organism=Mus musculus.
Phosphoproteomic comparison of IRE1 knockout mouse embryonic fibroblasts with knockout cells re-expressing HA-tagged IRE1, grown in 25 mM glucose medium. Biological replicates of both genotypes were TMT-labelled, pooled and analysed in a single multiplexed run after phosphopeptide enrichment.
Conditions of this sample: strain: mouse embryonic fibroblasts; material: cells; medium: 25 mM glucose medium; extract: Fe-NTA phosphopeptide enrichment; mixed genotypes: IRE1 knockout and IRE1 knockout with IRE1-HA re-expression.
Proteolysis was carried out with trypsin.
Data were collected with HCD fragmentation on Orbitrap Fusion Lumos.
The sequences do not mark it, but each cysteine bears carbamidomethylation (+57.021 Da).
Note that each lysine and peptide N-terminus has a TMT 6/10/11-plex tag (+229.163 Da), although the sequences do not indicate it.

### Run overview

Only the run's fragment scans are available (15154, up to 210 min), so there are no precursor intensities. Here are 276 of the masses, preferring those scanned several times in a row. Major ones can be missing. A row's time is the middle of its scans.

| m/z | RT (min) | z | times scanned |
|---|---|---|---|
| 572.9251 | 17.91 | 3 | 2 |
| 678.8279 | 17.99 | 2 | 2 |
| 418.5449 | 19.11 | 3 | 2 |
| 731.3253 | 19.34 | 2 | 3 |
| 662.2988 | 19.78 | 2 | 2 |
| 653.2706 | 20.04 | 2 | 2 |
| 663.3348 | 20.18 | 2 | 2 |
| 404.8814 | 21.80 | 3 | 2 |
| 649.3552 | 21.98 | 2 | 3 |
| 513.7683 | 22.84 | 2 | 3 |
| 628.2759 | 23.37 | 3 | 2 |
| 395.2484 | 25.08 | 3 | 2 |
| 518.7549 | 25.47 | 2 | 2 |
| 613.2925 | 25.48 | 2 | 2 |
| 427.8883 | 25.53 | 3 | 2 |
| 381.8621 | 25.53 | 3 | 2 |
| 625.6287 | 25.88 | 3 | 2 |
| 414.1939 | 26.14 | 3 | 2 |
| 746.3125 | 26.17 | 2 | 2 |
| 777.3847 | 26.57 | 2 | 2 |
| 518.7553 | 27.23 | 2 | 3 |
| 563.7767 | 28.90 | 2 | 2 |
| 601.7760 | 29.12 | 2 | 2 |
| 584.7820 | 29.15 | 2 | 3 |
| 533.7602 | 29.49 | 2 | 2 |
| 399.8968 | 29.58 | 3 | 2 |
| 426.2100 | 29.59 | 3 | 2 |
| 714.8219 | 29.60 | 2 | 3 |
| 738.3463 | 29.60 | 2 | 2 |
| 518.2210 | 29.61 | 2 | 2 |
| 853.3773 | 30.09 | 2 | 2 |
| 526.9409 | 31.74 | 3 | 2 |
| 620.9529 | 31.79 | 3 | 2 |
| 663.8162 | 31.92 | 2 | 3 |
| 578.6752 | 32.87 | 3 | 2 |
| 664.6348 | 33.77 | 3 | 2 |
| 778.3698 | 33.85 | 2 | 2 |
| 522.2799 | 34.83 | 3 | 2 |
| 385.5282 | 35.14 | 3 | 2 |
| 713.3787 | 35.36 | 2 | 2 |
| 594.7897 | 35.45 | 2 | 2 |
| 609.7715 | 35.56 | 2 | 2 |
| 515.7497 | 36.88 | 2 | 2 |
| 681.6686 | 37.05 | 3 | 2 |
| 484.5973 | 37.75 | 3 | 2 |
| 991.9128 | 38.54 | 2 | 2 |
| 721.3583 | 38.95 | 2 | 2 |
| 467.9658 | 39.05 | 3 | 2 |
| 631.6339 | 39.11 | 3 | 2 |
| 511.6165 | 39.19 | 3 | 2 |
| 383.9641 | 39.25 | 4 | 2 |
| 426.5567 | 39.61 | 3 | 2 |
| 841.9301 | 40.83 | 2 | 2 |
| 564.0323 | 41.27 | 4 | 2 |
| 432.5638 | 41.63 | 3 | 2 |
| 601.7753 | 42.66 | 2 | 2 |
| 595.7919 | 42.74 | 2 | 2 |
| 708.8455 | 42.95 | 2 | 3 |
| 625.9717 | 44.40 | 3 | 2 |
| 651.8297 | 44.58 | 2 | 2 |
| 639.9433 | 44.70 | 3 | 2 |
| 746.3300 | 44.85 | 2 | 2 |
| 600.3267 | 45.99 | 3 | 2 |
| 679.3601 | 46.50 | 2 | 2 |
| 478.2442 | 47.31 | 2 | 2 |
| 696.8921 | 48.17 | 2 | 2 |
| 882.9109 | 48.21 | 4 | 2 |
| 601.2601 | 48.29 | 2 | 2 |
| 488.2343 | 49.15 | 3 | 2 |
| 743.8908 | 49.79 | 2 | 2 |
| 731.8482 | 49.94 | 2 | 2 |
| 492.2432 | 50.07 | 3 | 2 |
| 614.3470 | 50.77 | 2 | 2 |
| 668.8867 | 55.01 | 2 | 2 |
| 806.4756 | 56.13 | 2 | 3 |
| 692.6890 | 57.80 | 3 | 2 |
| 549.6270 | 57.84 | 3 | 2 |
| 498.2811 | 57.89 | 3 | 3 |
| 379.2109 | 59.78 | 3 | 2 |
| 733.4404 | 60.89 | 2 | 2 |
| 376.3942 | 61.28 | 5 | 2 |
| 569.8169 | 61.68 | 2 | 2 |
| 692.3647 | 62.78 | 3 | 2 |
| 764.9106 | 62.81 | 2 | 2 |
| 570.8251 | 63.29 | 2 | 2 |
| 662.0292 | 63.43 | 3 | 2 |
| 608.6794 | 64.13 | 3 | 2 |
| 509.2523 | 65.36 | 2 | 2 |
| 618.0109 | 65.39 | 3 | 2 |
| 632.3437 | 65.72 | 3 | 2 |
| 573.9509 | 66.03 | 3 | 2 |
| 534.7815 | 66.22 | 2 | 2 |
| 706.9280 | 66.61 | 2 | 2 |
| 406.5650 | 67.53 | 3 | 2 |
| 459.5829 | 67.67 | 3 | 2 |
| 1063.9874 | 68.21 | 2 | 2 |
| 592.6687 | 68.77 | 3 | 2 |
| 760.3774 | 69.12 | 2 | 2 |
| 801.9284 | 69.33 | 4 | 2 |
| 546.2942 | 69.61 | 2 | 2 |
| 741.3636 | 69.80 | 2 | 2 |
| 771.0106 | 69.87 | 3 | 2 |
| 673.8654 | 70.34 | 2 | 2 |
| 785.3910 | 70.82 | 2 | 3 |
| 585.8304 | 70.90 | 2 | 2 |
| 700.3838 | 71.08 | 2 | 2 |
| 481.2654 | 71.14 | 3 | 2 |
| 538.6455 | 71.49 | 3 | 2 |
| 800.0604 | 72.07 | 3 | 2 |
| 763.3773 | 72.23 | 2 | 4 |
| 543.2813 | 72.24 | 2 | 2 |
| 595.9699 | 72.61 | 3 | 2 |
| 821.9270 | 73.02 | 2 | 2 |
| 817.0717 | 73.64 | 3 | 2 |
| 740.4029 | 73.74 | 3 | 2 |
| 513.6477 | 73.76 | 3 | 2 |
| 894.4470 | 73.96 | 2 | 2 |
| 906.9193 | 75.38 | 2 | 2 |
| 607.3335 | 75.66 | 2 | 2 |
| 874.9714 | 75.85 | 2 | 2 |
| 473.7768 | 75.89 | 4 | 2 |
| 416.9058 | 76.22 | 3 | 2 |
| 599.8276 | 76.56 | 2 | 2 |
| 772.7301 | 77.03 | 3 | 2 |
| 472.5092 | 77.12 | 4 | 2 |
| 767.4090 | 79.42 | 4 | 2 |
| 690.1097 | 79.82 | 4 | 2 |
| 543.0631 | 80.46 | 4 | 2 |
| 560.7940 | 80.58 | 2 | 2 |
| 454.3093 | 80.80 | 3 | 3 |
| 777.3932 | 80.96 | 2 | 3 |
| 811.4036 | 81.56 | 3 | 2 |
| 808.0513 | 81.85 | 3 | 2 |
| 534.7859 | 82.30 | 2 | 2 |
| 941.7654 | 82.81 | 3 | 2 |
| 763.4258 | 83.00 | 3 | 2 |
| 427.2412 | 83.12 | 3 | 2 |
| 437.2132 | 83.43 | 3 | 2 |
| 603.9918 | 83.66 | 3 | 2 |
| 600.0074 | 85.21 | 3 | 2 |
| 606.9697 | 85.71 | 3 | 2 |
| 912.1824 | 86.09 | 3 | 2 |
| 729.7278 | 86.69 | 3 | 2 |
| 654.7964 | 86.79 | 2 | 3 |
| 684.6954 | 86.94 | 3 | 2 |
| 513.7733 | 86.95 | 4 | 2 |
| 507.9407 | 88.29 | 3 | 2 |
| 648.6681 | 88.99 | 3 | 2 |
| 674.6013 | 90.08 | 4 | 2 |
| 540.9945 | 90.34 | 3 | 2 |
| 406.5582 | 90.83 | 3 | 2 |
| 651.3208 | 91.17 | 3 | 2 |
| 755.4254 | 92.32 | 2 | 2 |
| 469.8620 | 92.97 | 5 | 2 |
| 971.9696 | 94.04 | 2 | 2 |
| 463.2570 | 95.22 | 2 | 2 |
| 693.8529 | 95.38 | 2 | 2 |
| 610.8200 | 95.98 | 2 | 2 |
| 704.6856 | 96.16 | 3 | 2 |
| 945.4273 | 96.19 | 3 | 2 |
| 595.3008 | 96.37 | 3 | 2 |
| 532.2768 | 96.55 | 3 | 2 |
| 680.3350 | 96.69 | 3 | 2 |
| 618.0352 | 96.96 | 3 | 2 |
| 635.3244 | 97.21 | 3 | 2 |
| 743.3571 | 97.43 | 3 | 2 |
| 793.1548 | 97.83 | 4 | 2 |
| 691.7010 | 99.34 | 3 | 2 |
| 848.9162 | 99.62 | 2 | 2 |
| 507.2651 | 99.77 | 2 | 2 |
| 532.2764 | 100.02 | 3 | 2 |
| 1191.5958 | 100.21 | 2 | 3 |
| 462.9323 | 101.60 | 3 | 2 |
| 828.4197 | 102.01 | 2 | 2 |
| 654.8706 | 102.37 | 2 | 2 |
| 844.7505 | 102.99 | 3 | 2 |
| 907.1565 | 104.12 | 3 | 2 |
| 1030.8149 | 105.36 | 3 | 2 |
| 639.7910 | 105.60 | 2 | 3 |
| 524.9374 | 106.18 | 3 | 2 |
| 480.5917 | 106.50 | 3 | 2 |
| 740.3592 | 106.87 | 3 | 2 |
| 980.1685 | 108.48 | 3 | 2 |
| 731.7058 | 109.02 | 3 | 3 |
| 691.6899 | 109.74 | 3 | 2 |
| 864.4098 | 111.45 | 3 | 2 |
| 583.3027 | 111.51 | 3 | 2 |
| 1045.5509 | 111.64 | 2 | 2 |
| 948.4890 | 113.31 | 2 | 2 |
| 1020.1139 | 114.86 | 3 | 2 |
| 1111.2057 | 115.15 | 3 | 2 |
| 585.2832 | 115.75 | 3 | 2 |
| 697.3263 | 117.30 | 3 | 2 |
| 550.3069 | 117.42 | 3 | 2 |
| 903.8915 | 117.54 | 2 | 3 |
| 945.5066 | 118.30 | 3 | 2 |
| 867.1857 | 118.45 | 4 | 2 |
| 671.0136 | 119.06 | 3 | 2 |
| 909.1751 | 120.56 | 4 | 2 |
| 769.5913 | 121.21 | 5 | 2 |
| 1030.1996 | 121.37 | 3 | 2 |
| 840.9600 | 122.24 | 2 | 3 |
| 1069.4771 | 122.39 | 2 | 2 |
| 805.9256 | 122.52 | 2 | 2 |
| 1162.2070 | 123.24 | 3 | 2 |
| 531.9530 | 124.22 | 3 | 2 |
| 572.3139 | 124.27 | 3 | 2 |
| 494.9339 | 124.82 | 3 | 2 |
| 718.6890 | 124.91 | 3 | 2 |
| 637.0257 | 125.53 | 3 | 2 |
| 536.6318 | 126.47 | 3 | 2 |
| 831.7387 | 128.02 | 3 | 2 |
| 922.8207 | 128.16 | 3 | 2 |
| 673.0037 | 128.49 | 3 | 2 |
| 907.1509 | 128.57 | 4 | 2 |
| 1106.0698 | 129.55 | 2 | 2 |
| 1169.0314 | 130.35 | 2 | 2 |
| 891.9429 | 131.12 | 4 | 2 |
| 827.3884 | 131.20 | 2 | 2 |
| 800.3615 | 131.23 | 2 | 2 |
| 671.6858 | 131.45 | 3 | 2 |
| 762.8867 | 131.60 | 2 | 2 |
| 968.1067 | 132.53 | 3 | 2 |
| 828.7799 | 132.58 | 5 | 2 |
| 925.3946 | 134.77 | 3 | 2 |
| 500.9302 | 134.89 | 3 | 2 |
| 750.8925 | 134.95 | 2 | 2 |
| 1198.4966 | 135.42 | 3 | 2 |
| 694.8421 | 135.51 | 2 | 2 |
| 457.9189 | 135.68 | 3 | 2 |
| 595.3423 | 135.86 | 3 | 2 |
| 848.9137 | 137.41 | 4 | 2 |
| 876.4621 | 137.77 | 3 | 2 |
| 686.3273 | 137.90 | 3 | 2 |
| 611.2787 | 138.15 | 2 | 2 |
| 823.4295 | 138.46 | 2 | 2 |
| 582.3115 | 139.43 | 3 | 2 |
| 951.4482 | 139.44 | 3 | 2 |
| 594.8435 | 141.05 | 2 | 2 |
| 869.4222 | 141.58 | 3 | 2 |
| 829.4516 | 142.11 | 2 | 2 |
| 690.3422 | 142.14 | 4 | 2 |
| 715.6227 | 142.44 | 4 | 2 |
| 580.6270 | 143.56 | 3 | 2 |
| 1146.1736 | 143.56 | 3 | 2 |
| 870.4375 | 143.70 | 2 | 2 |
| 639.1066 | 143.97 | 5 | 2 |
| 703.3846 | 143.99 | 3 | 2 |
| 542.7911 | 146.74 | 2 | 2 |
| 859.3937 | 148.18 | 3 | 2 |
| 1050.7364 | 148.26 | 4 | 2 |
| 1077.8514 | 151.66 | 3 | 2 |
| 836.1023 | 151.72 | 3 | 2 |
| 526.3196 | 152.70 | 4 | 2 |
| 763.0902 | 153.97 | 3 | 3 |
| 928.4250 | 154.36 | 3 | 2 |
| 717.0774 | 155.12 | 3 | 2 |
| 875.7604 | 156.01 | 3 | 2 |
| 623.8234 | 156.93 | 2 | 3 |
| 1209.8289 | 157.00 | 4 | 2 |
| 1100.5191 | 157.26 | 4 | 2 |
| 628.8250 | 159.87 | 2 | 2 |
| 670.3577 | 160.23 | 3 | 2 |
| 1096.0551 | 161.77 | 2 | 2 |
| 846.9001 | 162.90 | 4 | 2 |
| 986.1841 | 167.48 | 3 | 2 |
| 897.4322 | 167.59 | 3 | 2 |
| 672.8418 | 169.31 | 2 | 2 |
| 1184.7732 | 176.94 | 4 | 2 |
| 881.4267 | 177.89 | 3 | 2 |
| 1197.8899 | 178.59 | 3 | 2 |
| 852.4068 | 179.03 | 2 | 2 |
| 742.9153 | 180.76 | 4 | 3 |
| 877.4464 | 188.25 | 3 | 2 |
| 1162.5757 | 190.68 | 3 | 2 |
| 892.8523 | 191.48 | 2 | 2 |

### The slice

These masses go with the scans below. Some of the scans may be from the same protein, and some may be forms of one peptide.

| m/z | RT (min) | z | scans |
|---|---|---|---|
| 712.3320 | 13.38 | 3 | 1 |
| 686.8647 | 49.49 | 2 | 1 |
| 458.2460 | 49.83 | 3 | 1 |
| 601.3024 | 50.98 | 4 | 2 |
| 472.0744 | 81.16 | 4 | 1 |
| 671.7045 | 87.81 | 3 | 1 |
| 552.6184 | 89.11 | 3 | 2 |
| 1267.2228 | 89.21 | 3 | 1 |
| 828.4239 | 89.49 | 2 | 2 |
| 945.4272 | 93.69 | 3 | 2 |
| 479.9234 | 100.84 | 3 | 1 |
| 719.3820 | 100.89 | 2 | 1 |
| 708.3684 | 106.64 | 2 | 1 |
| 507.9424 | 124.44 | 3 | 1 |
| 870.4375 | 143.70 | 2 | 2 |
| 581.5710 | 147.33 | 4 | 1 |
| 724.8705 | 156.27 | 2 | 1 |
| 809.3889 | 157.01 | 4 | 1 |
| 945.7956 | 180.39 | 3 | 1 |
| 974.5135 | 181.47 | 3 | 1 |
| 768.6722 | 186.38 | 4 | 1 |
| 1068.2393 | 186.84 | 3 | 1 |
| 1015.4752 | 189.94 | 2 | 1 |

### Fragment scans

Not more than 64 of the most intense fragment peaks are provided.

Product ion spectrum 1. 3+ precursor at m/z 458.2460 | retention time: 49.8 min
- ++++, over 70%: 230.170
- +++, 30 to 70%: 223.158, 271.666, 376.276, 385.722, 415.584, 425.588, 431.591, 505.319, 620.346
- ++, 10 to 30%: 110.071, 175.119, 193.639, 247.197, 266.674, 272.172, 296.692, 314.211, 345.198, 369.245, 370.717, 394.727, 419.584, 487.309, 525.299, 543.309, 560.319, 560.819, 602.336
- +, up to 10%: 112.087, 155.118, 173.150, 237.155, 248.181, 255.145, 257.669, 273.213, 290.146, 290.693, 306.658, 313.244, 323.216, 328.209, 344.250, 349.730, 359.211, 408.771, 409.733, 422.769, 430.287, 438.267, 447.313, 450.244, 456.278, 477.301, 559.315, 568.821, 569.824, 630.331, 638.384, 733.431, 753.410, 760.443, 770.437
Assignments:
m/z 112.087: imm R-NH3
m/z 193.639: b1++
m/z 230.170: tag ion
m/z 237.155: b2++
m/z 271.666: b3-H3PO4++
m/z 328.209: b4-H3PO4++
m/z 376.276: y1
m/z 385.722: b5-H3PO4++
m/z 425.588: precursor-H3PO4+++
m/z 450.244: b6-H3PO4++
m/z 456.278: b2-NH3
m/z 487.309: y2-H2O
m/z 505.319: y2
m/z 602.336: y3-H2O
m/z 620.346: y3
m/z 733.431: y4
m/z 770.437: b5-H3PO4
Matches:
* RSS(+79.97)LDEK [good]
Protein: Arginine and glutamate-rich protein 1 (Arglu1, Q3UL36)

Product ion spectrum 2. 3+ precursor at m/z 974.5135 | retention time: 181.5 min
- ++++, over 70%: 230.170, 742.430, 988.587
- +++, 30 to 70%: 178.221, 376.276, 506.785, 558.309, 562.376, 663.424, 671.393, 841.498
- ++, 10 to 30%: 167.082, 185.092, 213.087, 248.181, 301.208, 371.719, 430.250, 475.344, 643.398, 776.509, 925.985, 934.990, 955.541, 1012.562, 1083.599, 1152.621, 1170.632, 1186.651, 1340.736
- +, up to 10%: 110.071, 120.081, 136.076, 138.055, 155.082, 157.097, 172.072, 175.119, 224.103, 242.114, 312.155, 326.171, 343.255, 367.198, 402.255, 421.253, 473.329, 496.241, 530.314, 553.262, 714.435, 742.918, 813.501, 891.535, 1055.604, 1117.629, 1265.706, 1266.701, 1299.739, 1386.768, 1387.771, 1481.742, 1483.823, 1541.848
Assignments:
m/z 155.082: int(GP)
m/z 157.097: int(PS-CO)
m/z 167.082: int(PS-H2O)
m/z 172.072: int(NG)
m/z 185.092: int(PS)
m/z 213.087: int(PD)
m/z 224.103: int(GPS-H2O)
m/z 230.170: tag ion
m/z 242.114: int(GPS)
m/z 301.208: b1
m/z 326.171: int(PDL)
m/z 376.276: y1
m/z 402.255: a2
m/z 430.250: b2
m/z 475.344: y2
m/z 530.314: a3
m/z 558.309: b3
m/z 562.376: y3
m/z 643.398: a4
m/z 663.424: y4
m/z 671.393: b4
m/z 714.435: a5
m/z 742.430: b5
m/z 776.509: y5
m/z 813.501: a6
m/z 841.498: b6
m/z 891.535: y6
m/z 955.541: b7
m/z 988.587: y7
m/z 1012.562: b8
m/z 1055.604: a9
m/z 1083.599: b9
m/z 1117.629: y8
m/z 1152.621: b10-H2O
m/z 1170.632: b10
m/z 1186.651: y9-H3PO4
m/z 1265.706: b11-H2O
m/z 1266.701: b11-H2O isotope
m/z 1299.739: y10-H3PO4
m/z 1340.736: b12
m/z 1386.768: y11-H3PO4
m/z 1387.771: y11-H3PO4 isotope
m/z 1483.823: y12-H3PO4
Matches:
* AEQLAVNGASLGPSIS(+79.97)EPDLTSVK [good]
Protein: Tyrosine-protein phosphatase non-receptor type 14 (Ptpn14, Q62130)

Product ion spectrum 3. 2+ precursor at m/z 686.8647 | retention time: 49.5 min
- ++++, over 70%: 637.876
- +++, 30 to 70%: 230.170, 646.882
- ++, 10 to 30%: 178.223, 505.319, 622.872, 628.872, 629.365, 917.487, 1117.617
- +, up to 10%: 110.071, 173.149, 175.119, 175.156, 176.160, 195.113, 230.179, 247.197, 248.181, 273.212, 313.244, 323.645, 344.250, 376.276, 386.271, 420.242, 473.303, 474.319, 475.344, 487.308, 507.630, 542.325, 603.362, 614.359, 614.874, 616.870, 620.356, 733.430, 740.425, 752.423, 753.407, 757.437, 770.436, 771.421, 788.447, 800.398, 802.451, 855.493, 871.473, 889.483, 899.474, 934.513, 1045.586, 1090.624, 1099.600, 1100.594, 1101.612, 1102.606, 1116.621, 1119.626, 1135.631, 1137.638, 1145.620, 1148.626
Same neutral mass as scan 1, in a different charge state and at about the same time. The peaks in common include that scan's y1, y2 and y4.
Assignments:
m/z 230.170: tag ion
m/z 376.276: y1
m/z 386.271: b1
m/z 473.303: b2
m/z 487.308: y2-H2O
m/z 505.319: y2
m/z 542.325: b3-H3PO4
m/z 637.876: precursor-H3PO4++
m/z 733.430: y4
m/z 770.436: b5-H3PO4
m/z 802.451: y5-H3PO4
m/z 889.483: y6-H3PO4
m/z 899.474: b6-H3PO4
Matches:
* RSS(+79.97)LDEK [firm]
Protein: Arginine and glutamate-rich protein 1 (Arglu1, Q3UL36)

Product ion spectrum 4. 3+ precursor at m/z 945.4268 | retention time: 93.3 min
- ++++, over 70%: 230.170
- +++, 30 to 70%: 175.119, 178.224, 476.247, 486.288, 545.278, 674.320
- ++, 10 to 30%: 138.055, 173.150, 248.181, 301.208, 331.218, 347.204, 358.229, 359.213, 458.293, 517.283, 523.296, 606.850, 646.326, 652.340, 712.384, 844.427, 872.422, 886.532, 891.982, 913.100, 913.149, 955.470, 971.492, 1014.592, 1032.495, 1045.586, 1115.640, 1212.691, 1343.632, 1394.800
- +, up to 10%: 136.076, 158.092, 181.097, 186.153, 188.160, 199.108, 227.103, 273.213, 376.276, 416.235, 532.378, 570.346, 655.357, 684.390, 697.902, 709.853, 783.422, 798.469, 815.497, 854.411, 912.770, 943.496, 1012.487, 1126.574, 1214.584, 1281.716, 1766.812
Assignments:
m/z 136.076: imm Y
m/z 158.092: y1-NH3
m/z 175.119: y1
m/z 230.170: tag ion
m/z 331.218: a1
m/z 347.204: y3
m/z 359.213: b1
m/z 416.235: b2
m/z 476.247: y4
m/z 517.283: a3
m/z 523.296: y7++
m/z 545.278: b3
m/z 570.346: int(PKD)
m/z 646.326: a4
m/z 652.340: y9++
m/z 674.320: b4
m/z 709.853: y10++
m/z 844.427: a6
m/z 854.411: b6-H2O
m/z 872.422: b6
m/z 912.770: precursor-H3PO4+++
m/z 943.496: a7
m/z 971.492: b7
m/z 1045.586: y7
Matches:
* EGEEPTVYS(+79.97)DDEEPKDETAR [tentative]
* EGEEPTVY(+79.97)SDDEEPKDETAR [tentative]
The peaks do not settle the modification site.
Protein: Membrane-associated progesterone receptor component 1 (Pgrmc1, O55022)

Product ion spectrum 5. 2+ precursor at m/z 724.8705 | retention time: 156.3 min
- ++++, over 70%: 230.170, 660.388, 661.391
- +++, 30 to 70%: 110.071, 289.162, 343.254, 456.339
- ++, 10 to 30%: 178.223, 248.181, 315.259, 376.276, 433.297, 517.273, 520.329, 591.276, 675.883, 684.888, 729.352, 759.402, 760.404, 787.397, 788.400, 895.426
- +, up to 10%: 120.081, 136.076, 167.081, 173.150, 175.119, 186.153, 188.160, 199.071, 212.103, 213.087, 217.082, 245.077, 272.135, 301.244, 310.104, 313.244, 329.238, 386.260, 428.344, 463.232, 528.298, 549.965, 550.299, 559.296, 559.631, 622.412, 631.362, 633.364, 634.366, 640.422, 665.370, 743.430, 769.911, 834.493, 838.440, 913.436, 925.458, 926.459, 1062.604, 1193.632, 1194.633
Assignments:
m/z 175.119: y1
m/z 230.170: tag ion
m/z 272.135: y2-NH3
m/z 289.162: y2
m/z 315.259: a1
m/z 343.254: b1
m/z 428.344: a2
m/z 456.339: b2
m/z 517.273: y4
m/z 622.412: b4-H3PO4
m/z 675.883: precursor-H3PO4++
m/z 729.352: y6
m/z 834.493: b6-H3PO4
m/z 895.426: y8-H3PO4
m/z 1062.604: b8-H3PO4
Matches:
* ILPS(+79.97)PDLDNR [firm]
Protein: Terminal nucleotidyltransferase 4A (Tent4a, Q6PB75)

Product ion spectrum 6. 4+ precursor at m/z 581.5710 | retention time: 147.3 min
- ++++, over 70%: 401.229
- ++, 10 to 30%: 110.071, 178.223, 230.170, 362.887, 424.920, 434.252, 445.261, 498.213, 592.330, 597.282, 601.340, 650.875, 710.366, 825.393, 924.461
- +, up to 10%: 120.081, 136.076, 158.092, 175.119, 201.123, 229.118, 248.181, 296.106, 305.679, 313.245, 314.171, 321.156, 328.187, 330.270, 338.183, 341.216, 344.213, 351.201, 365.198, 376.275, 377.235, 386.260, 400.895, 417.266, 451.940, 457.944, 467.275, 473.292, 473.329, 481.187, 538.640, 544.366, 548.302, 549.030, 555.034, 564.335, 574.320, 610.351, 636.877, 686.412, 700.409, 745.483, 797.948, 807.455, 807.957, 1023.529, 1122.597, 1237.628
Assignments:
m/z 110.071: imm H
m/z 120.081: imm F
m/z 136.076: imm Y
m/z 158.092: y1-NH3
m/z 175.119: y1
m/z 201.123: int(DL-CO)
m/z 229.118: int(DL)
m/z 230.170: tag ion
m/z 314.171: int(DVV)
m/z 321.156: y2-NH3
m/z 328.187: int(VDL)
m/z 338.183: y2
m/z 344.213: b1
m/z 362.887: b5+++
m/z 365.198: b4++
m/z 401.229: b6+++
m/z 417.266: a2
m/z 434.252: b7+++
m/z 445.261: b2
m/z 467.275: b8+++
m/z 473.292: int(KD)
m/z 481.187: y3-NH3
m/z 498.213: y3
m/z 538.640: b10+++
m/z 564.335: a3
m/z 574.320: b3-H2O
m/z 592.330: b3
m/z 597.282: y4
m/z 601.340: b6++
m/z 610.351: int(HKD)
m/z 650.875: b7++
m/z 700.409: b8++
m/z 710.366: y5
m/z 797.948: y11++
m/z 807.455: b10++
m/z 807.957: b10++ isotope
m/z 825.393: y6
m/z 924.461: y7
m/z 1023.529: y8
m/z 1122.597: y9
m/z 1237.628: y10
Matches:
* NTFHKDVVVDLVCYR [firm]
Protein: 2-oxoglutarate dehydrogenase complex component E1 (Ogdh, Q60597)

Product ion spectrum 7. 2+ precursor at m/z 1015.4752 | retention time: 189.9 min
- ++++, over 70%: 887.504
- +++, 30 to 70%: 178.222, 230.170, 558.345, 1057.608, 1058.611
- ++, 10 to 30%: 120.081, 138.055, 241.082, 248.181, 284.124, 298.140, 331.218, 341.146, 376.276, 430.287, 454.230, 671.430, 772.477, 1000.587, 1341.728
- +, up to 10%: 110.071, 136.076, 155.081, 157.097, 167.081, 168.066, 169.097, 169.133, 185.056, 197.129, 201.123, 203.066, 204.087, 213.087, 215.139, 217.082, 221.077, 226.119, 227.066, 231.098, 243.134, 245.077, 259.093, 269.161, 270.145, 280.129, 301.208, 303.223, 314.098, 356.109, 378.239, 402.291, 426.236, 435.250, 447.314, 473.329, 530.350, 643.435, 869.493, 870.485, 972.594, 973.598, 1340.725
Assignments:
m/z 157.097: int(GV)
m/z 197.129: int(LT-H2O)
m/z 203.066: y2-H2O
m/z 215.139: int(LT)
m/z 217.082: int(TD)
m/z 221.077: y2
m/z 227.066: int(ED-H2O)
m/z 230.170: tag ion
m/z 231.098: int(EE-CO)
m/z 241.082: int(EE-H2O)
m/z 243.134: int(LE)
m/z 245.077: int(ED)
m/z 259.093: int(EE)
m/z 303.223: a1
m/z 331.218: b1
m/z 402.291: a2
m/z 430.287: b2
m/z 530.350: a3
m/z 558.345: b3
m/z 643.435: a4
m/z 671.430: b4
m/z 772.477: b5
m/z 869.493: b6-H2O
m/z 870.485: b6-NH3
m/z 887.504: b6
m/z 972.594: a7
m/z 973.598: a7 isotope
m/z 1000.587: b7
m/z 1057.608: b8
m/z 1058.611: b8 isotope
m/z 1340.725: b11-H3PO4
Matches:
* TVQLTDLGVS(+79.97)DLEEDS [good]
Protein: ATP-dependent RNA helicase DDX55 (Ddx55, Q6ZPL9)

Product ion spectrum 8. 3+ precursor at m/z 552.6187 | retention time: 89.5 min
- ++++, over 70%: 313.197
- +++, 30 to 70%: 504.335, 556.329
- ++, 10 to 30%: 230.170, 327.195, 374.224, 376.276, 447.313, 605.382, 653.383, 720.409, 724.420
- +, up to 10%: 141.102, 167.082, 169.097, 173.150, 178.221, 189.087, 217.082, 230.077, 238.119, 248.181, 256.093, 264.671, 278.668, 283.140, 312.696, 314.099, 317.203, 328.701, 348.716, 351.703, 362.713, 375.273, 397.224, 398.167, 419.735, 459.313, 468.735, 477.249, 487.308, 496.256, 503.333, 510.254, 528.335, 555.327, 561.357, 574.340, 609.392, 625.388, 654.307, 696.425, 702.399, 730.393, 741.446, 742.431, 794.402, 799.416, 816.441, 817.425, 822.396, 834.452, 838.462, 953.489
Assignments:
m/z 141.102: int(PA-CO)
m/z 169.097: int(PA)
m/z 189.087: int(DT-CO)
m/z 217.082: int(DT)
m/z 230.077: int(ND)
m/z 230.170: tag ion
m/z 283.140: int(PAN)
m/z 317.203: b1
m/z 351.703: y5-H2O++
m/z 374.224: b2
m/z 376.276: y1
m/z 398.167: int(PAND)
m/z 447.313: y2
m/z 459.313: a3
m/z 487.308: b3
m/z 504.335: y3
m/z 556.329: b4-H3PO4
m/z 605.382: y4
m/z 653.383: b5-H3PO4
m/z 654.307: b4
m/z 702.399: y5-H2O
m/z 720.409: y5
m/z 724.420: b6-H3PO4
m/z 794.402: a6
m/z 816.441: y6-H2O
m/z 817.425: y6-NH3
m/z 822.396: b6
m/z 834.452: y6
m/z 838.462: b7-H3PO4
m/z 953.489: b8-H3PO4
Matches:
* SGLS(+79.97)PANDTGAK [firm]
Protein: Glycylpeptide N-tetradecanoyltransferase 1 (Nmt1, O70310)

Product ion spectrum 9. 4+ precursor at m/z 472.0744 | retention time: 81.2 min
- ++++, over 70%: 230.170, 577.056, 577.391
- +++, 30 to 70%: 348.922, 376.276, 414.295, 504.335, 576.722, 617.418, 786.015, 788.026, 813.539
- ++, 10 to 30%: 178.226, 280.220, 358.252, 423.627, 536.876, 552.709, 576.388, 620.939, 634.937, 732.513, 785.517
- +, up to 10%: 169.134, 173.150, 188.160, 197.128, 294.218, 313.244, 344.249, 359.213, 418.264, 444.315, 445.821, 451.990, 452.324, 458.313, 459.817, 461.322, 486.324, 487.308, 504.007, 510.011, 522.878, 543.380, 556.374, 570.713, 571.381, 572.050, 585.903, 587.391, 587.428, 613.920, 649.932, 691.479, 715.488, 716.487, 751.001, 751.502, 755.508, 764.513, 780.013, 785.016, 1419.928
Assignments:
m/z 230.170: tag ion
m/z 294.218: b1++
m/z 376.276: y1
m/z 423.627: b5+++
m/z 461.322: b6+++
m/z 486.324: y2-H2O
m/z 487.308: y2-NH3
m/z 504.007: b7+++
m/z 504.335: y2
m/z 536.876: b3++
m/z 577.391: y6-NH3++
m/z 585.903: y6++
m/z 587.428: b1
m/z 617.418: y3
m/z 634.937: b5++
m/z 649.932: y7++
m/z 691.479: b6++
m/z 715.488: b2
m/z 716.487: y4
m/z 755.508: b7++
m/z 813.539: y5
Matches:
* KQKPVLQK [firm]
Protein: 2-oxoglutarate dehydrogenase complex component E1 (Ogdh, Q60597)

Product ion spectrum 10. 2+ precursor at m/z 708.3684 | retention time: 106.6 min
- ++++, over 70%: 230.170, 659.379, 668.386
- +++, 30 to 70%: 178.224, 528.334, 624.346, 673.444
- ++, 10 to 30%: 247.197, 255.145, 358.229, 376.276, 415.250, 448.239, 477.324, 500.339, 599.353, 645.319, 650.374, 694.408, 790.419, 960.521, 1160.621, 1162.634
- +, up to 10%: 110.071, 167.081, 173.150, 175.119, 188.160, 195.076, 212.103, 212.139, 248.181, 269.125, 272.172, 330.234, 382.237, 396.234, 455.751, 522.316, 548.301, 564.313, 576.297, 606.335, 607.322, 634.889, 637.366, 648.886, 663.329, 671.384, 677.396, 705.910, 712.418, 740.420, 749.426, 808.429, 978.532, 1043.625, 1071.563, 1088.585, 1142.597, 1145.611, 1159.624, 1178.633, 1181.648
Assignments:
m/z 175.119: y1
m/z 230.170: tag ion
m/z 255.145: y2-NH3
m/z 272.172: y2
m/z 330.234: a1
m/z 358.229: b1
m/z 415.250: b2
m/z 500.339: a3
m/z 528.334: b3
m/z 606.335: y6-H2O
m/z 607.322: y6-NH3
m/z 624.346: y6
m/z 659.379: precursor-H3PO4++
m/z 694.408: b5-H3PO4
m/z 790.419: y8-H3PO4
m/z 960.521: y10-H3PO4
Matches:
* QGLPS(+79.97)PPGTPR [firm]
Protein: Palmitoyltransferase ZDHHC8 (Zdhhc8, Q5Y5T5)

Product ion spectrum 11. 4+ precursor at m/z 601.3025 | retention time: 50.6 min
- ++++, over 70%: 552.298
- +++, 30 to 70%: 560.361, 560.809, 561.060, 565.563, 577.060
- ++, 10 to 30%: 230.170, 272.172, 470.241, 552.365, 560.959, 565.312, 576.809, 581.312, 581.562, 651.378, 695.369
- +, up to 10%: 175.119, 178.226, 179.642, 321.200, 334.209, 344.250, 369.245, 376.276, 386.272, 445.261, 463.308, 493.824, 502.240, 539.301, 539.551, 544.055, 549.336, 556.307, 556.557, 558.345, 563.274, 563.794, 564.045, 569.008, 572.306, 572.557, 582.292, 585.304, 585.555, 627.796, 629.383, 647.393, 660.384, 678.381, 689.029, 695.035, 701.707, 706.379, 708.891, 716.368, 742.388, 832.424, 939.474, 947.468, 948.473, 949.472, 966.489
Assignments:
m/z 230.170: tag ion
m/z 272.172: y3-NH3++
m/z 376.276: y1
m/z 386.272: b1
m/z 463.308: y2
m/z 493.824: y5-H3PO4++
m/z 502.240: b6++
m/z 558.345: y6-H3PO4++
m/z 560.361: y3
m/z 576.809: precursor-H3PO4++++
m/z 577.060: precursor-H3PO4++++ isotope
m/z 585.304: precursor-CH4SO++++
m/z 585.555: precursor-CH4SO++++ isotope
m/z 629.383: y4-H3PO4
m/z 651.378: y8-H3PO4++
m/z 708.891: y9-H3PO4++
m/z 939.474: b6-CH4SO
Matches:
* RPM(+15.99)EEDGEEKS(+79.97)PSK [firm]
Protein: Interleukin enhancer-binding factor 3 (Ilf3, Q9Z1X4)

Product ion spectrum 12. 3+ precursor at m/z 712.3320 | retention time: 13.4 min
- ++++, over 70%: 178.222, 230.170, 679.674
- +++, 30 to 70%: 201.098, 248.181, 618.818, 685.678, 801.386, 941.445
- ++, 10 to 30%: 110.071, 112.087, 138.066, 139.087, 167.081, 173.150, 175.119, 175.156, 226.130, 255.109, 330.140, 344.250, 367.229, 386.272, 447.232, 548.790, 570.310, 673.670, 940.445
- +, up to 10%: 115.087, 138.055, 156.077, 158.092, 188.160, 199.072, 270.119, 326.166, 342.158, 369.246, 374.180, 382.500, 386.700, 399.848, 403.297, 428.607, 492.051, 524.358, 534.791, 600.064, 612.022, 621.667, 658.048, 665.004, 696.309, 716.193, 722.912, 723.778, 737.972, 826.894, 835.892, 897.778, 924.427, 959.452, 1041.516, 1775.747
Assignments:
m/z 110.071: imm H
m/z 112.087: imm R-NH3
m/z 158.092: y1-NH3
m/z 175.119: y1
m/z 230.170: tag ion
m/z 367.229: b1
m/z 447.232: y4
m/z 548.790: b7++
m/z 618.818: b9-H3PO4++
m/z 679.674: precursor-H3PO4+++
m/z 801.386: y7
m/z 941.445: y9-H3PO4
Matches:
* HTQENTRAS(+79.97)PQEGTNR [good]
Protein: Histone-lysine N-methyltransferase EHMT1 (Ehmt1, Q5DW34)

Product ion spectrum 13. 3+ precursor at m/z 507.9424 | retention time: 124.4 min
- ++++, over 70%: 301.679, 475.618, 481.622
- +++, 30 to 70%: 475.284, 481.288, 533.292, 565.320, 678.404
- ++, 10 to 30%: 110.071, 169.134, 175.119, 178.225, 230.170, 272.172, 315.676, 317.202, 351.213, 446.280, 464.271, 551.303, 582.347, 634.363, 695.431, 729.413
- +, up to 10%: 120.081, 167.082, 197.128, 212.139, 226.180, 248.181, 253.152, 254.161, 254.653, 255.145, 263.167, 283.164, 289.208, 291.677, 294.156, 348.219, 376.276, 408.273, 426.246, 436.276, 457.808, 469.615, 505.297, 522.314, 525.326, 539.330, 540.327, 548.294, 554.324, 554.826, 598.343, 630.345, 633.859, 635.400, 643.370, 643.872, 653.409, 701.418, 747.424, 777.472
Assignments:
m/z 120.081: imm F
m/z 175.119: y1
m/z 230.170: tag ion
m/z 254.161: y2-H2O
m/z 254.653: y4-NH3++
m/z 255.145: y2-NH3
m/z 263.167: y4++
m/z 272.172: y2
m/z 283.164: y5-NH3++
m/z 289.208: a1
m/z 291.677: y5++
m/z 317.202: b1
m/z 348.219: y6++
m/z 351.213: int(PRP)
m/z 436.276: a2
m/z 446.280: y8++
m/z 464.271: b2
m/z 475.284: precursor-H3PO4+++
m/z 525.326: y4
m/z 533.292: b3-H3PO4
m/z 554.324: y10-H3PO4++
m/z 565.320: y5-NH3
m/z 582.347: y5
m/z 630.345: b4-H3PO4
m/z 678.404: y6-NH3
m/z 695.431: y6
m/z 729.413: b5-H3PO4
m/z 777.472: y7-NH3
Matches:
* SFS(+79.97)PVLGPRPR [firm]
Protein: Palmitoyltransferase ZDHHC8 (Zdhhc8, Q5Y5T5)

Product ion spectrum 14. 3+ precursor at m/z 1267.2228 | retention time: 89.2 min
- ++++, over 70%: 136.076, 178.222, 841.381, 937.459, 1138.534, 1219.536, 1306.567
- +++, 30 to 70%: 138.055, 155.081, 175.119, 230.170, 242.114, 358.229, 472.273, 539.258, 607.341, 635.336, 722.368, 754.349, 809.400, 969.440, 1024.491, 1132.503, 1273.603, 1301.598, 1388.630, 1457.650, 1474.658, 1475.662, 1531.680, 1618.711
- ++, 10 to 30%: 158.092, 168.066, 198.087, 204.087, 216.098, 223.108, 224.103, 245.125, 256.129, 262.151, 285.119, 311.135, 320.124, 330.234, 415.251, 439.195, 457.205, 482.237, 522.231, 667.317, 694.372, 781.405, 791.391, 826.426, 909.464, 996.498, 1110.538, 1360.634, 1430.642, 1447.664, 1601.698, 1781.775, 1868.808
Assignments:
m/z 136.076: imm Y
m/z 155.081: int(PG)
m/z 158.092: y1-NH3
m/z 175.119: y1
m/z 198.087: int(SQ-H2O)
m/z 216.098: int(SQ)
m/z 224.103: int(SPG-H2O)
m/z 230.170: tag ion
m/z 242.114: int(SPG)
m/z 245.125: y2-NH3
m/z 256.129: int(PAS)
m/z 262.151: y2
m/z 330.234: a1
m/z 358.229: b1
m/z 415.251: b2
m/z 457.205: int(PGSSQ)
m/z 472.273: b3
m/z 482.237: y4
m/z 522.231: y5-NH3
m/z 539.258: y5
m/z 607.341: a4
m/z 635.336: b4
m/z 667.317: y6
m/z 694.372: a5
m/z 722.368: b5
m/z 754.349: y7
m/z 781.405: a6
m/z 791.391: b6-H2O
m/z 809.400: b6
m/z 841.381: y8
m/z 909.464: a7
m/z 937.459: b7
m/z 969.440: y9
m/z 996.498: a8
m/z 1024.491: b8
m/z 1110.538: a9
m/z 1132.503: y10
m/z 1138.534: b9
m/z 1219.536: y11
m/z 1273.603: a10
m/z 1301.598: b10
m/z 1306.567: y12
m/z 1360.634: a11
m/z 1388.630: b11
m/z 1447.664: a12
m/z 1457.650: b12-H2O
m/z 1474.658: y14
m/z 1475.662: b12
m/z 1531.680: y15
m/z 1601.698: y16-NH3
m/z 1618.711: y16
m/z 1781.775: y17
m/z 1868.808: y18
Matches:
* QGGYSSQSNYSSPGSSQSYSGPASSYQSSQGGYSR [firm]
Protein: Interleukin enhancer-binding factor 3 (Ilf3, Q9Z1X4)

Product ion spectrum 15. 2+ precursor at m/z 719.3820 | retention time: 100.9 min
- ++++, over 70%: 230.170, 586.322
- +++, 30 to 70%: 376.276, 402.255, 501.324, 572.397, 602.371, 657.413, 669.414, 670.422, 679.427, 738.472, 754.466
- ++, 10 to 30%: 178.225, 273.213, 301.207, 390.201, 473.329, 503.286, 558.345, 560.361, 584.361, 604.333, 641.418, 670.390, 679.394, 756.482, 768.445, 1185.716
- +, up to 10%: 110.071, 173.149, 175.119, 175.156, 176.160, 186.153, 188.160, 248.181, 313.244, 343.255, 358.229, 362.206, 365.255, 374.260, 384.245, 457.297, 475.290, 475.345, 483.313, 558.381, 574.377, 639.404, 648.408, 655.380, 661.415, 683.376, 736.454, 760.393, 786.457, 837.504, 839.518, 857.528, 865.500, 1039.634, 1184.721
Assignments:
m/z 230.170: tag ion
m/z 362.206: a1
m/z 376.276: y1
m/z 390.201: b1
m/z 475.290: a2
m/z 503.286: b2
m/z 560.361: y3
m/z 586.322: b3-H3PO4
m/z 639.404: y4-H2O
m/z 657.413: y4
m/z 670.390: precursor-H3PO4++
m/z 683.376: b4-H3PO4
m/z 736.454: y5-H2O
m/z 754.466: y5
m/z 837.504: y6-H3PO4
Matches:
* CLT(+79.97)PPPSK [firm]
Protein: Protein CIP2A (Cip2a, Q8BWY9)

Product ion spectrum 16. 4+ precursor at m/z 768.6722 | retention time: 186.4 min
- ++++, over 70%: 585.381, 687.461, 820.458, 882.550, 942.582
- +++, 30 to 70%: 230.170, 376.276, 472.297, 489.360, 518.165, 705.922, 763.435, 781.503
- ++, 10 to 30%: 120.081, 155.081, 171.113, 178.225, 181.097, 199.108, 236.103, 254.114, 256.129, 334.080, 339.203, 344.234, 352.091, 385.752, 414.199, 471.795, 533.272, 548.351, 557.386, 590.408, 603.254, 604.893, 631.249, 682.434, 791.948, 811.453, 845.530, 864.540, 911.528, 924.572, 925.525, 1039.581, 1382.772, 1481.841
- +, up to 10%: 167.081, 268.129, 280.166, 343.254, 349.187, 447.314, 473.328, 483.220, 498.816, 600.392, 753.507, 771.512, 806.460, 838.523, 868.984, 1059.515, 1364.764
Assignments:
m/z 155.081: int(PG)
m/z 171.113: int(TP-CO)
m/z 181.097: int(TP-H2O)
m/z 199.108: int(TP)
m/z 230.170: tag ion
m/z 256.129: int(PGT)
m/z 334.080: int(PSS(+79.97)-H2O)
m/z 343.254: b1
m/z 344.234: y4++
m/z 352.091: int(PSS(+79.97))
m/z 376.276: y1
m/z 385.752: y5-H2O++
m/z 414.199: int(PTSQ)
m/z 471.795: y7++
m/z 472.297: b2
m/z 489.360: y2
m/z 557.386: a3
m/z 585.381: b3
m/z 590.408: y3
m/z 682.434: b4
m/z 687.461: y4
m/z 753.507: a5
m/z 781.503: b5
m/z 845.530: y6
m/z 864.540: b6-H2O
m/z 882.550: b6
m/z 924.572: y7-H2O
m/z 942.582: y7
m/z 1364.764: b11-H2O
m/z 1382.772: b11
m/z 1481.841: b12
Matches:
* IEIPVTPTSQSVPSS(+79.97)PSIPGTPTLK [fair]
* IEIPVTPTSQSVPSSPS(+79.97)IPGTPTLK [speculative]
* IEIPVTPTSQSVPS(+79.97)SPSIPGTPTLK [speculative]
The peaks do not settle the modification site.
Protein: mRNA (2'-O-methyladenosine-N(6)-)-methyltransferase (Pcif1, P59114)

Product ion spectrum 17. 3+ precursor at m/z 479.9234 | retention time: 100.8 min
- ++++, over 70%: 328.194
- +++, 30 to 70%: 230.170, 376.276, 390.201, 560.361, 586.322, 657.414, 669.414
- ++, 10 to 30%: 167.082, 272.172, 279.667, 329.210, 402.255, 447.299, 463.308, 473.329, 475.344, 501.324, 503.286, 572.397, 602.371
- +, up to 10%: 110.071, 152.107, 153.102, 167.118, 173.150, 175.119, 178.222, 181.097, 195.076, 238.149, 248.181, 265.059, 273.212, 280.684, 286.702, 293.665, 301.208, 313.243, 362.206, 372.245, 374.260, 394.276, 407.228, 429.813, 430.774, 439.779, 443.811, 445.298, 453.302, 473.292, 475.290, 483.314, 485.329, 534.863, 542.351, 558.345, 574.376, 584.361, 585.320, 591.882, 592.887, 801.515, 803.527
The same neutral mass as scan 15, in a different charge state and at about the same time. Recurring here: scan 15's b1, b2, y1, y3 and y4.
Assignments:
m/z 230.170: tag ion
m/z 272.172: y3-NH3++
m/z 280.684: y3++
m/z 329.210: y4++
m/z 362.206: a1
m/z 376.276: y1
m/z 390.201: b1
m/z 445.298: y2-H2O
m/z 463.308: y2
m/z 475.290: a2
m/z 503.286: b2
m/z 542.351: y3-H2O
m/z 560.361: y3
m/z 586.322: b3-H3PO4
m/z 657.414: y4
Matches:
* CLT(+79.97)PPPSK [firm]
Protein: Protein CIP2A (Cip2a, Q8BWY9)

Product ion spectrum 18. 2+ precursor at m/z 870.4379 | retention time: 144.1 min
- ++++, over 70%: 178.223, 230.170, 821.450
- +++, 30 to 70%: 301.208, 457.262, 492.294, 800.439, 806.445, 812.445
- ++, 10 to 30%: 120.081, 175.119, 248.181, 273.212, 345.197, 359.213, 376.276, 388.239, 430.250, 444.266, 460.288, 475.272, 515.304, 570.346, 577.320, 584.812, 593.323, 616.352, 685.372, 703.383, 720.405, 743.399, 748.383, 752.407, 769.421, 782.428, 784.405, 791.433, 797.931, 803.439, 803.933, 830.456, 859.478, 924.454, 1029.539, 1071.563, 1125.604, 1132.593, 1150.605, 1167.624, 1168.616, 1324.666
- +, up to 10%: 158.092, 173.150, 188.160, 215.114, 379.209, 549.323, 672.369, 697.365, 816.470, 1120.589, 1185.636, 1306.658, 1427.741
Assignments:
m/z 120.081: imm F
m/z 158.092: y1-NH3
m/z 175.119: y1
m/z 215.114: y2-NH3
m/z 230.170: tag ion
m/z 273.212: a1
m/z 301.208: b1
m/z 379.209: y3
m/z 388.239: b2
m/z 457.262: b3-H3PO4
m/z 475.272: y4-NH3
m/z 492.294: y4
m/z 584.812: y10-NH3++
m/z 593.323: y10++
m/z 703.383: y6-NH3
m/z 720.405: y6
m/z 821.450: precursor-H3PO4++
m/z 859.478: y7-NH3
m/z 1071.563: y9-NH3
m/z 1150.605: b9-H3PO4
m/z 1167.624: y10-H2O
m/z 1168.616: y10-NH3
m/z 1185.636: y10
Matches:
* ASS(+79.97)PPDRIDIFGR [firm]
Protein: Arginine and glutamate-rich protein 1 (Arglu1, Q3UL36)

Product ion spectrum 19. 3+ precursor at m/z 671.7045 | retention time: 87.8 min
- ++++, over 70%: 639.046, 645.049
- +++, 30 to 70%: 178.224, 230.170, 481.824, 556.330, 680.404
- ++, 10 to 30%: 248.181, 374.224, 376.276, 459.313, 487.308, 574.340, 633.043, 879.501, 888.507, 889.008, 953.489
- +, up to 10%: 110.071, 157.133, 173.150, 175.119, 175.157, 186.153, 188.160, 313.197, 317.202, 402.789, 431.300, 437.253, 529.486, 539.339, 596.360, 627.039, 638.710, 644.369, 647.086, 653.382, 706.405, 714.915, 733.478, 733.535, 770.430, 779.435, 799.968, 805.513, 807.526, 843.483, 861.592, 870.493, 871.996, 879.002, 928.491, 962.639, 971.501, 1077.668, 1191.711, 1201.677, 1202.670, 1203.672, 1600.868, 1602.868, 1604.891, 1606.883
Relative to scan 8, this peptide measures about 357.26 Da heavier. Shared peaks include that scan's b1, b2, b3 and y1. Shifted by that mass: that scan's y3 to 861.592 (y4 here), y4 to 962.639 (y5 here), y5 to 1077.668 (y6 here), y6 to 1191.711 (y7 here).
Assignments:
m/z 230.170: tag ion
m/z 317.202: b1
m/z 374.224: b2
m/z 376.276: y1
m/z 402.789: y3++
m/z 431.300: y4++
m/z 459.313: a3
m/z 481.824: y5++
m/z 487.308: b3
m/z 539.339: y6++
m/z 556.330: b4-H3PO4
m/z 596.360: y7++
m/z 639.046: precursor-H3PO4+++
m/z 653.382: b5-H3PO4
m/z 680.404: y9++
m/z 714.915: y10-H3PO4++
m/z 733.535: y2
m/z 770.430: b12-H3PO4++
m/z 799.968: y12-H3PO4++
m/z 861.592: y4
m/z 953.489: b8-H3PO4
m/z 962.639: y5
m/z 1077.668: y6
m/z 1191.711: y7
Matches:
* SGLS(+79.97)PANDTGAKK [firm]
Protein: Glycylpeptide N-tetradecanoyltransferase 1 (Nmt1, O70310)

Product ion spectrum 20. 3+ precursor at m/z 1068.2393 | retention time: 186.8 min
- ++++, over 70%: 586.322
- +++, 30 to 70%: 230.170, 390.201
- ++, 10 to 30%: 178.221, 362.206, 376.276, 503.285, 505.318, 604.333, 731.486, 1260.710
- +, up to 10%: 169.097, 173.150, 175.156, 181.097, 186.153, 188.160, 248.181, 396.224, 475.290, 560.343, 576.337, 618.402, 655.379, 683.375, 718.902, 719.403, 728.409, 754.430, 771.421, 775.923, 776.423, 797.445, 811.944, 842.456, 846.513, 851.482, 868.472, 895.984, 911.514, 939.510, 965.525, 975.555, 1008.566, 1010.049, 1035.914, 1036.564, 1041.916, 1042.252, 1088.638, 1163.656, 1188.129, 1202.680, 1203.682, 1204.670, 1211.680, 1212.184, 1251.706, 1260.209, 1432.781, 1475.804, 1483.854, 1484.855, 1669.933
Compared with scan 15, this peptide measures about 1764.95 Da heavier. Shared peaks include that scan's b1, b2 and y1.
Assignments:
m/z 169.097: int(AP)
m/z 230.170: tag ion
m/z 362.206: a1
m/z 376.276: y1
m/z 390.201: b1
m/z 396.224: int(PALN)
m/z 475.290: a2
m/z 503.285: b2
m/z 505.318: y2
m/z 586.322: b3-H3PO4
m/z 618.402: y3
m/z 683.375: b4-H3PO4
m/z 718.902: b9-H3PO4++
m/z 719.403: b9-H3PO4++ isotope
m/z 731.486: y4
m/z 754.430: int(PPSKD)
m/z 771.421: int(PSKDN)
m/z 775.923: b10-H3PO4++
m/z 776.423: b10-H3PO4++ isotope
m/z 842.456: int(PSKDNA)
m/z 846.513: y5
m/z 851.482: int(PPPSKD)
m/z 868.472: int(PPSKDN)
m/z 975.555: y6
m/z 1088.638: y7
m/z 1202.680: y8
m/z 1203.682: y8 isotope
m/z 1211.680: y18++
m/z 1251.706: y19-NH3++
m/z 1260.209: y19++
m/z 1483.854: y11
m/z 1484.855: y11 isotope
Matches:
* CLT(+79.97)PPPSKDNAPALNIEDLIEK [fair]
* CLTPPPS(+79.97)KDNAPALNIEDLIEK [speculative]
The peaks do not settle the modification site.
Protein: Protein CIP2A (Cip2a, Q8BWY9)

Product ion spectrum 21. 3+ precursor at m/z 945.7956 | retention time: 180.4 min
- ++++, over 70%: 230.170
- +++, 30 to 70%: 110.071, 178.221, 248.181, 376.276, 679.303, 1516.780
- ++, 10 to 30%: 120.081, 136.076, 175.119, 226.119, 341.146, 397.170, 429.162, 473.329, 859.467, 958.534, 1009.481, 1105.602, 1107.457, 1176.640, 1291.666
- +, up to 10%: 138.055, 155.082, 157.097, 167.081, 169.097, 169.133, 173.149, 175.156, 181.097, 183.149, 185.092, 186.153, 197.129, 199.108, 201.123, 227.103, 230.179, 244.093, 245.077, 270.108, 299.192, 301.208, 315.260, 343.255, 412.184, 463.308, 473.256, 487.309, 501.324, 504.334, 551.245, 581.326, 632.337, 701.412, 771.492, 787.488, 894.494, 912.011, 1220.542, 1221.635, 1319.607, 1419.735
Assignments:
m/z 120.081: imm F
m/z 175.119: y1
m/z 230.170: tag ion
m/z 341.146: int(PQD)
m/z 397.170: b1
m/z 412.184: int(PQDA)
m/z 429.162: int(PSED)
m/z 551.245: b3
m/z 581.326: b4-H3PO4
m/z 632.337: y5
m/z 679.303: b4
m/z 859.467: y7
m/z 958.534: y8
m/z 1009.481: b8-H3PO4
m/z 1105.602: y9
m/z 1107.457: b8
m/z 1176.640: y10
m/z 1220.542: b9
m/z 1221.635: b10-H3PO4
m/z 1291.666: y11
m/z 1319.607: b10
m/z 1419.735: y12
m/z 1516.780: y13
Matches:
* S(+79.97)PGQPSEDLVPQDAFVVQEQSIR [firm]
Protein: Zinc finger protein 496 (Znf496, Q5SXI5)

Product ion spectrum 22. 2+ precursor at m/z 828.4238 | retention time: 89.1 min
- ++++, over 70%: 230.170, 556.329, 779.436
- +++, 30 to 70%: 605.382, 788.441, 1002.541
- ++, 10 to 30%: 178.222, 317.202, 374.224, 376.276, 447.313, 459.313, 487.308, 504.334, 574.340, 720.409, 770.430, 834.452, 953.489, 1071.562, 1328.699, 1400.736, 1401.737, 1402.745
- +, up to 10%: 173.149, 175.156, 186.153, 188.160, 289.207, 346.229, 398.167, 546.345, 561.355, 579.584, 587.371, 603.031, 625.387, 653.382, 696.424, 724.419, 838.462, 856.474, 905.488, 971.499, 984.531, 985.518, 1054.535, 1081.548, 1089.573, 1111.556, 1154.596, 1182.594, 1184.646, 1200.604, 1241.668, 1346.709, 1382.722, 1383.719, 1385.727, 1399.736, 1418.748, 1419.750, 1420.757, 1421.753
The same neutral mass as scan 8, at another charge and at about the same time. The peaks in common include that scan's b2, b3, y1, y2, y3, y4, y5 and y6.
Assignments:
m/z 230.170: tag ion
m/z 289.207: a1
m/z 317.202: b1
m/z 346.229: a2
m/z 374.224: b2
m/z 376.276: y1
m/z 398.167: int(PAND)
m/z 447.313: y2
m/z 459.313: a3
m/z 487.308: b3
m/z 504.334: y3
m/z 556.329: b4-H3PO4
m/z 587.371: y4-H2O
m/z 605.382: y4
m/z 653.382: b5-H3PO4
m/z 720.409: y5
m/z 724.419: b6-H3PO4
m/z 779.436: precursor-H3PO4++
m/z 834.452: y6
m/z 838.462: b7-H3PO4
m/z 905.488: y7
m/z 953.489: b8-H3PO4
m/z 984.531: y8-H2O
m/z 985.518: y8-NH3
m/z 1002.541: y8
m/z 1054.535: b9-H3PO4
m/z 1071.562: y9-H3PO4
m/z 1111.556: b10-H3PO4
m/z 1182.594: b11-H3PO4
m/z 1184.646: y10-H3PO4
m/z 1241.668: y11-H3PO4
Matches:
* SGLS(+79.97)PANDTGAK [firm]
Protein: Glycylpeptide N-tetradecanoyltransferase 1 (Nmt1, O70310)

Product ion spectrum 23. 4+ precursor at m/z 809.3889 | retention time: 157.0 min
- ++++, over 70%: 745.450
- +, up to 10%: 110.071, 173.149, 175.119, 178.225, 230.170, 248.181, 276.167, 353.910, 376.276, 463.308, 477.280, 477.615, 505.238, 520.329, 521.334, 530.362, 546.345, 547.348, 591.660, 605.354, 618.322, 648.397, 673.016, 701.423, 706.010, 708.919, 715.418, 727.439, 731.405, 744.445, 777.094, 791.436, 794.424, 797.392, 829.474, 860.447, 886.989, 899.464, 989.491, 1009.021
Assignments:
m/z 175.119: y1
m/z 230.170: tag ion
m/z 276.167: y2
m/z 353.910: b3+++
m/z 505.238: y4
m/z 530.362: b3++
m/z 618.322: y5
m/z 715.418: b7-H3PO4++
m/z 731.405: y6
m/z 829.474: b9-H3PO4++
m/z 860.447: y7
m/z 886.989: b10-H3PO4++
m/z 989.491: y8
m/z 1009.021: b12-H3PO4++
Matches:
* KKDEGS(+79.97)DIDDEDMEELLNDTR [good]
Protein: ATP-dependent RNA helicase DDX55 (Ddx55, Q6ZPL9)

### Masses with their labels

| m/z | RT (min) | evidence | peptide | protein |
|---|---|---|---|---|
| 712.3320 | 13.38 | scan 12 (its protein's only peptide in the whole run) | HTQENTRAS(+79.97)PQEGTNR | Ehmt1 (rests on one peptide) |
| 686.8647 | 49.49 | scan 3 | RSS(+79.97)LDEK | Arglu1 |
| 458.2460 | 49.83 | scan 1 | RSS(+79.97)LDEK | Arglu1 |
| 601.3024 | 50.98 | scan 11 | RPM(+15.99)EEDGEEKS(+79.97)PSK | Ilf3 |
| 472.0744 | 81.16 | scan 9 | KQKPVLQK | Ogdh |
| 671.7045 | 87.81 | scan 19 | SGLS(+79.97)PANDTGAKK | Nmt1 |
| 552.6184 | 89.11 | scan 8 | SGLS(+79.97)PANDTGAK | Nmt1 |
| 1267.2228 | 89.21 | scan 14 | QGGYSSQSNYSSPGSSQSYSGPASSYQSSQGGYSR | Ilf3 |
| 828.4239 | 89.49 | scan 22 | SGLS(+79.97)PANDTGAK | Nmt1 |
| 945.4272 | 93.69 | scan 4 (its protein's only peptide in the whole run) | EGEEPTVYS(+79.97)DDEEPKDETAR (site uncertain) | Pgrmc1 (rests on one peptide) |
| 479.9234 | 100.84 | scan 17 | CLT(+79.97)PPPSK | Cip2a |
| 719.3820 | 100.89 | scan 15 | CLT(+79.97)PPPSK | Cip2a |
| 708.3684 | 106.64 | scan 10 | QGLPS(+79.97)PPGTPR | Zdhhc8 |
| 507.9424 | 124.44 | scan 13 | SFS(+79.97)PVLGPRPR | Zdhhc8 |
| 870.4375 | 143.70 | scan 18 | ASS(+79.97)PPDRIDIFGR | Arglu1 |
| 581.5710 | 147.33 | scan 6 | NTFHKDVVVDLVCYR | Ogdh |
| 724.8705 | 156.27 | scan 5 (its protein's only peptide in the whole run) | ILPS(+79.97)PDLDNR | Tent4a (rests on one peptide) |
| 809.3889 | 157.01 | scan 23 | KKDEGS(+79.97)DIDDEDMEELLNDTR | Ddx55 |
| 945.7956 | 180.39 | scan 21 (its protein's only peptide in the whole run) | S(+79.97)PGQPSEDLVPQDAFVVQEQSIR | Znf496 (rests on one peptide) |
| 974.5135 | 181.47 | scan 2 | AEQLAVNGASLGPSIS(+79.97)EPDLTSVK | Ptpn14 |
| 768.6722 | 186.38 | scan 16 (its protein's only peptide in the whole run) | IEIPVTPTSQSVPSS(+79.97)PSIPGTPTLK (site uncertain) | Pcif1 (rests on one peptide) |
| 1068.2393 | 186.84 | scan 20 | CLT(+79.97)PPPSKDNAPALNIEDLIEK (site uncertain) | Cip2a |
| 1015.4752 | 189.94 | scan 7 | TVQLTDLGVS(+79.97)DLEEDS | Ddx55 |

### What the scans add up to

- Scans 1, 3 and 18: 2 peptides of Arginine and glutamate-rich protein 1 (Arglu1, Q3UL36). These scans cover residues 73-85 and 90-96 of its 271 residues.
- Scans 6 and 9: 2 peptides of 2-oxoglutarate dehydrogenase complex component E1 (Ogdh, Q60597). These scans cover residues 495-509 and 532-539 of its 1023 residues.
- Scans 7 and 23: 2 peptides of ATP-dependent RNA helicase DDX55 (Ddx55, Q6ZPL9). These scans cover residues 539-559 and 585-600 of its 600 residues.
- Scans 8, 19 and 22: 2 peptides of Glycylpeptide N-tetradecanoyltransferase 1 (Nmt1, O70310). These scans cover residues 44-56 of its 496 residues.
- Scans 10 and 13: 2 peptides of Palmitoyltransferase ZDHHC8 (Zdhhc8, Q5Y5T5). These scans cover residues 521-531 and 668-678 of its 762 residues.
- Scans 11 and 14: 2 peptides of Interleukin enhancer-binding factor 3 (Ilf3, Q9Z1X4). These scans cover residues 372-385 and 853-887 of its 898 residues.
- Scans 15, 17 and 20: 2 peptides of Protein CIP2A (Cip2a, Q8BWY9). These scans cover residues 584-605 of its 907 residues.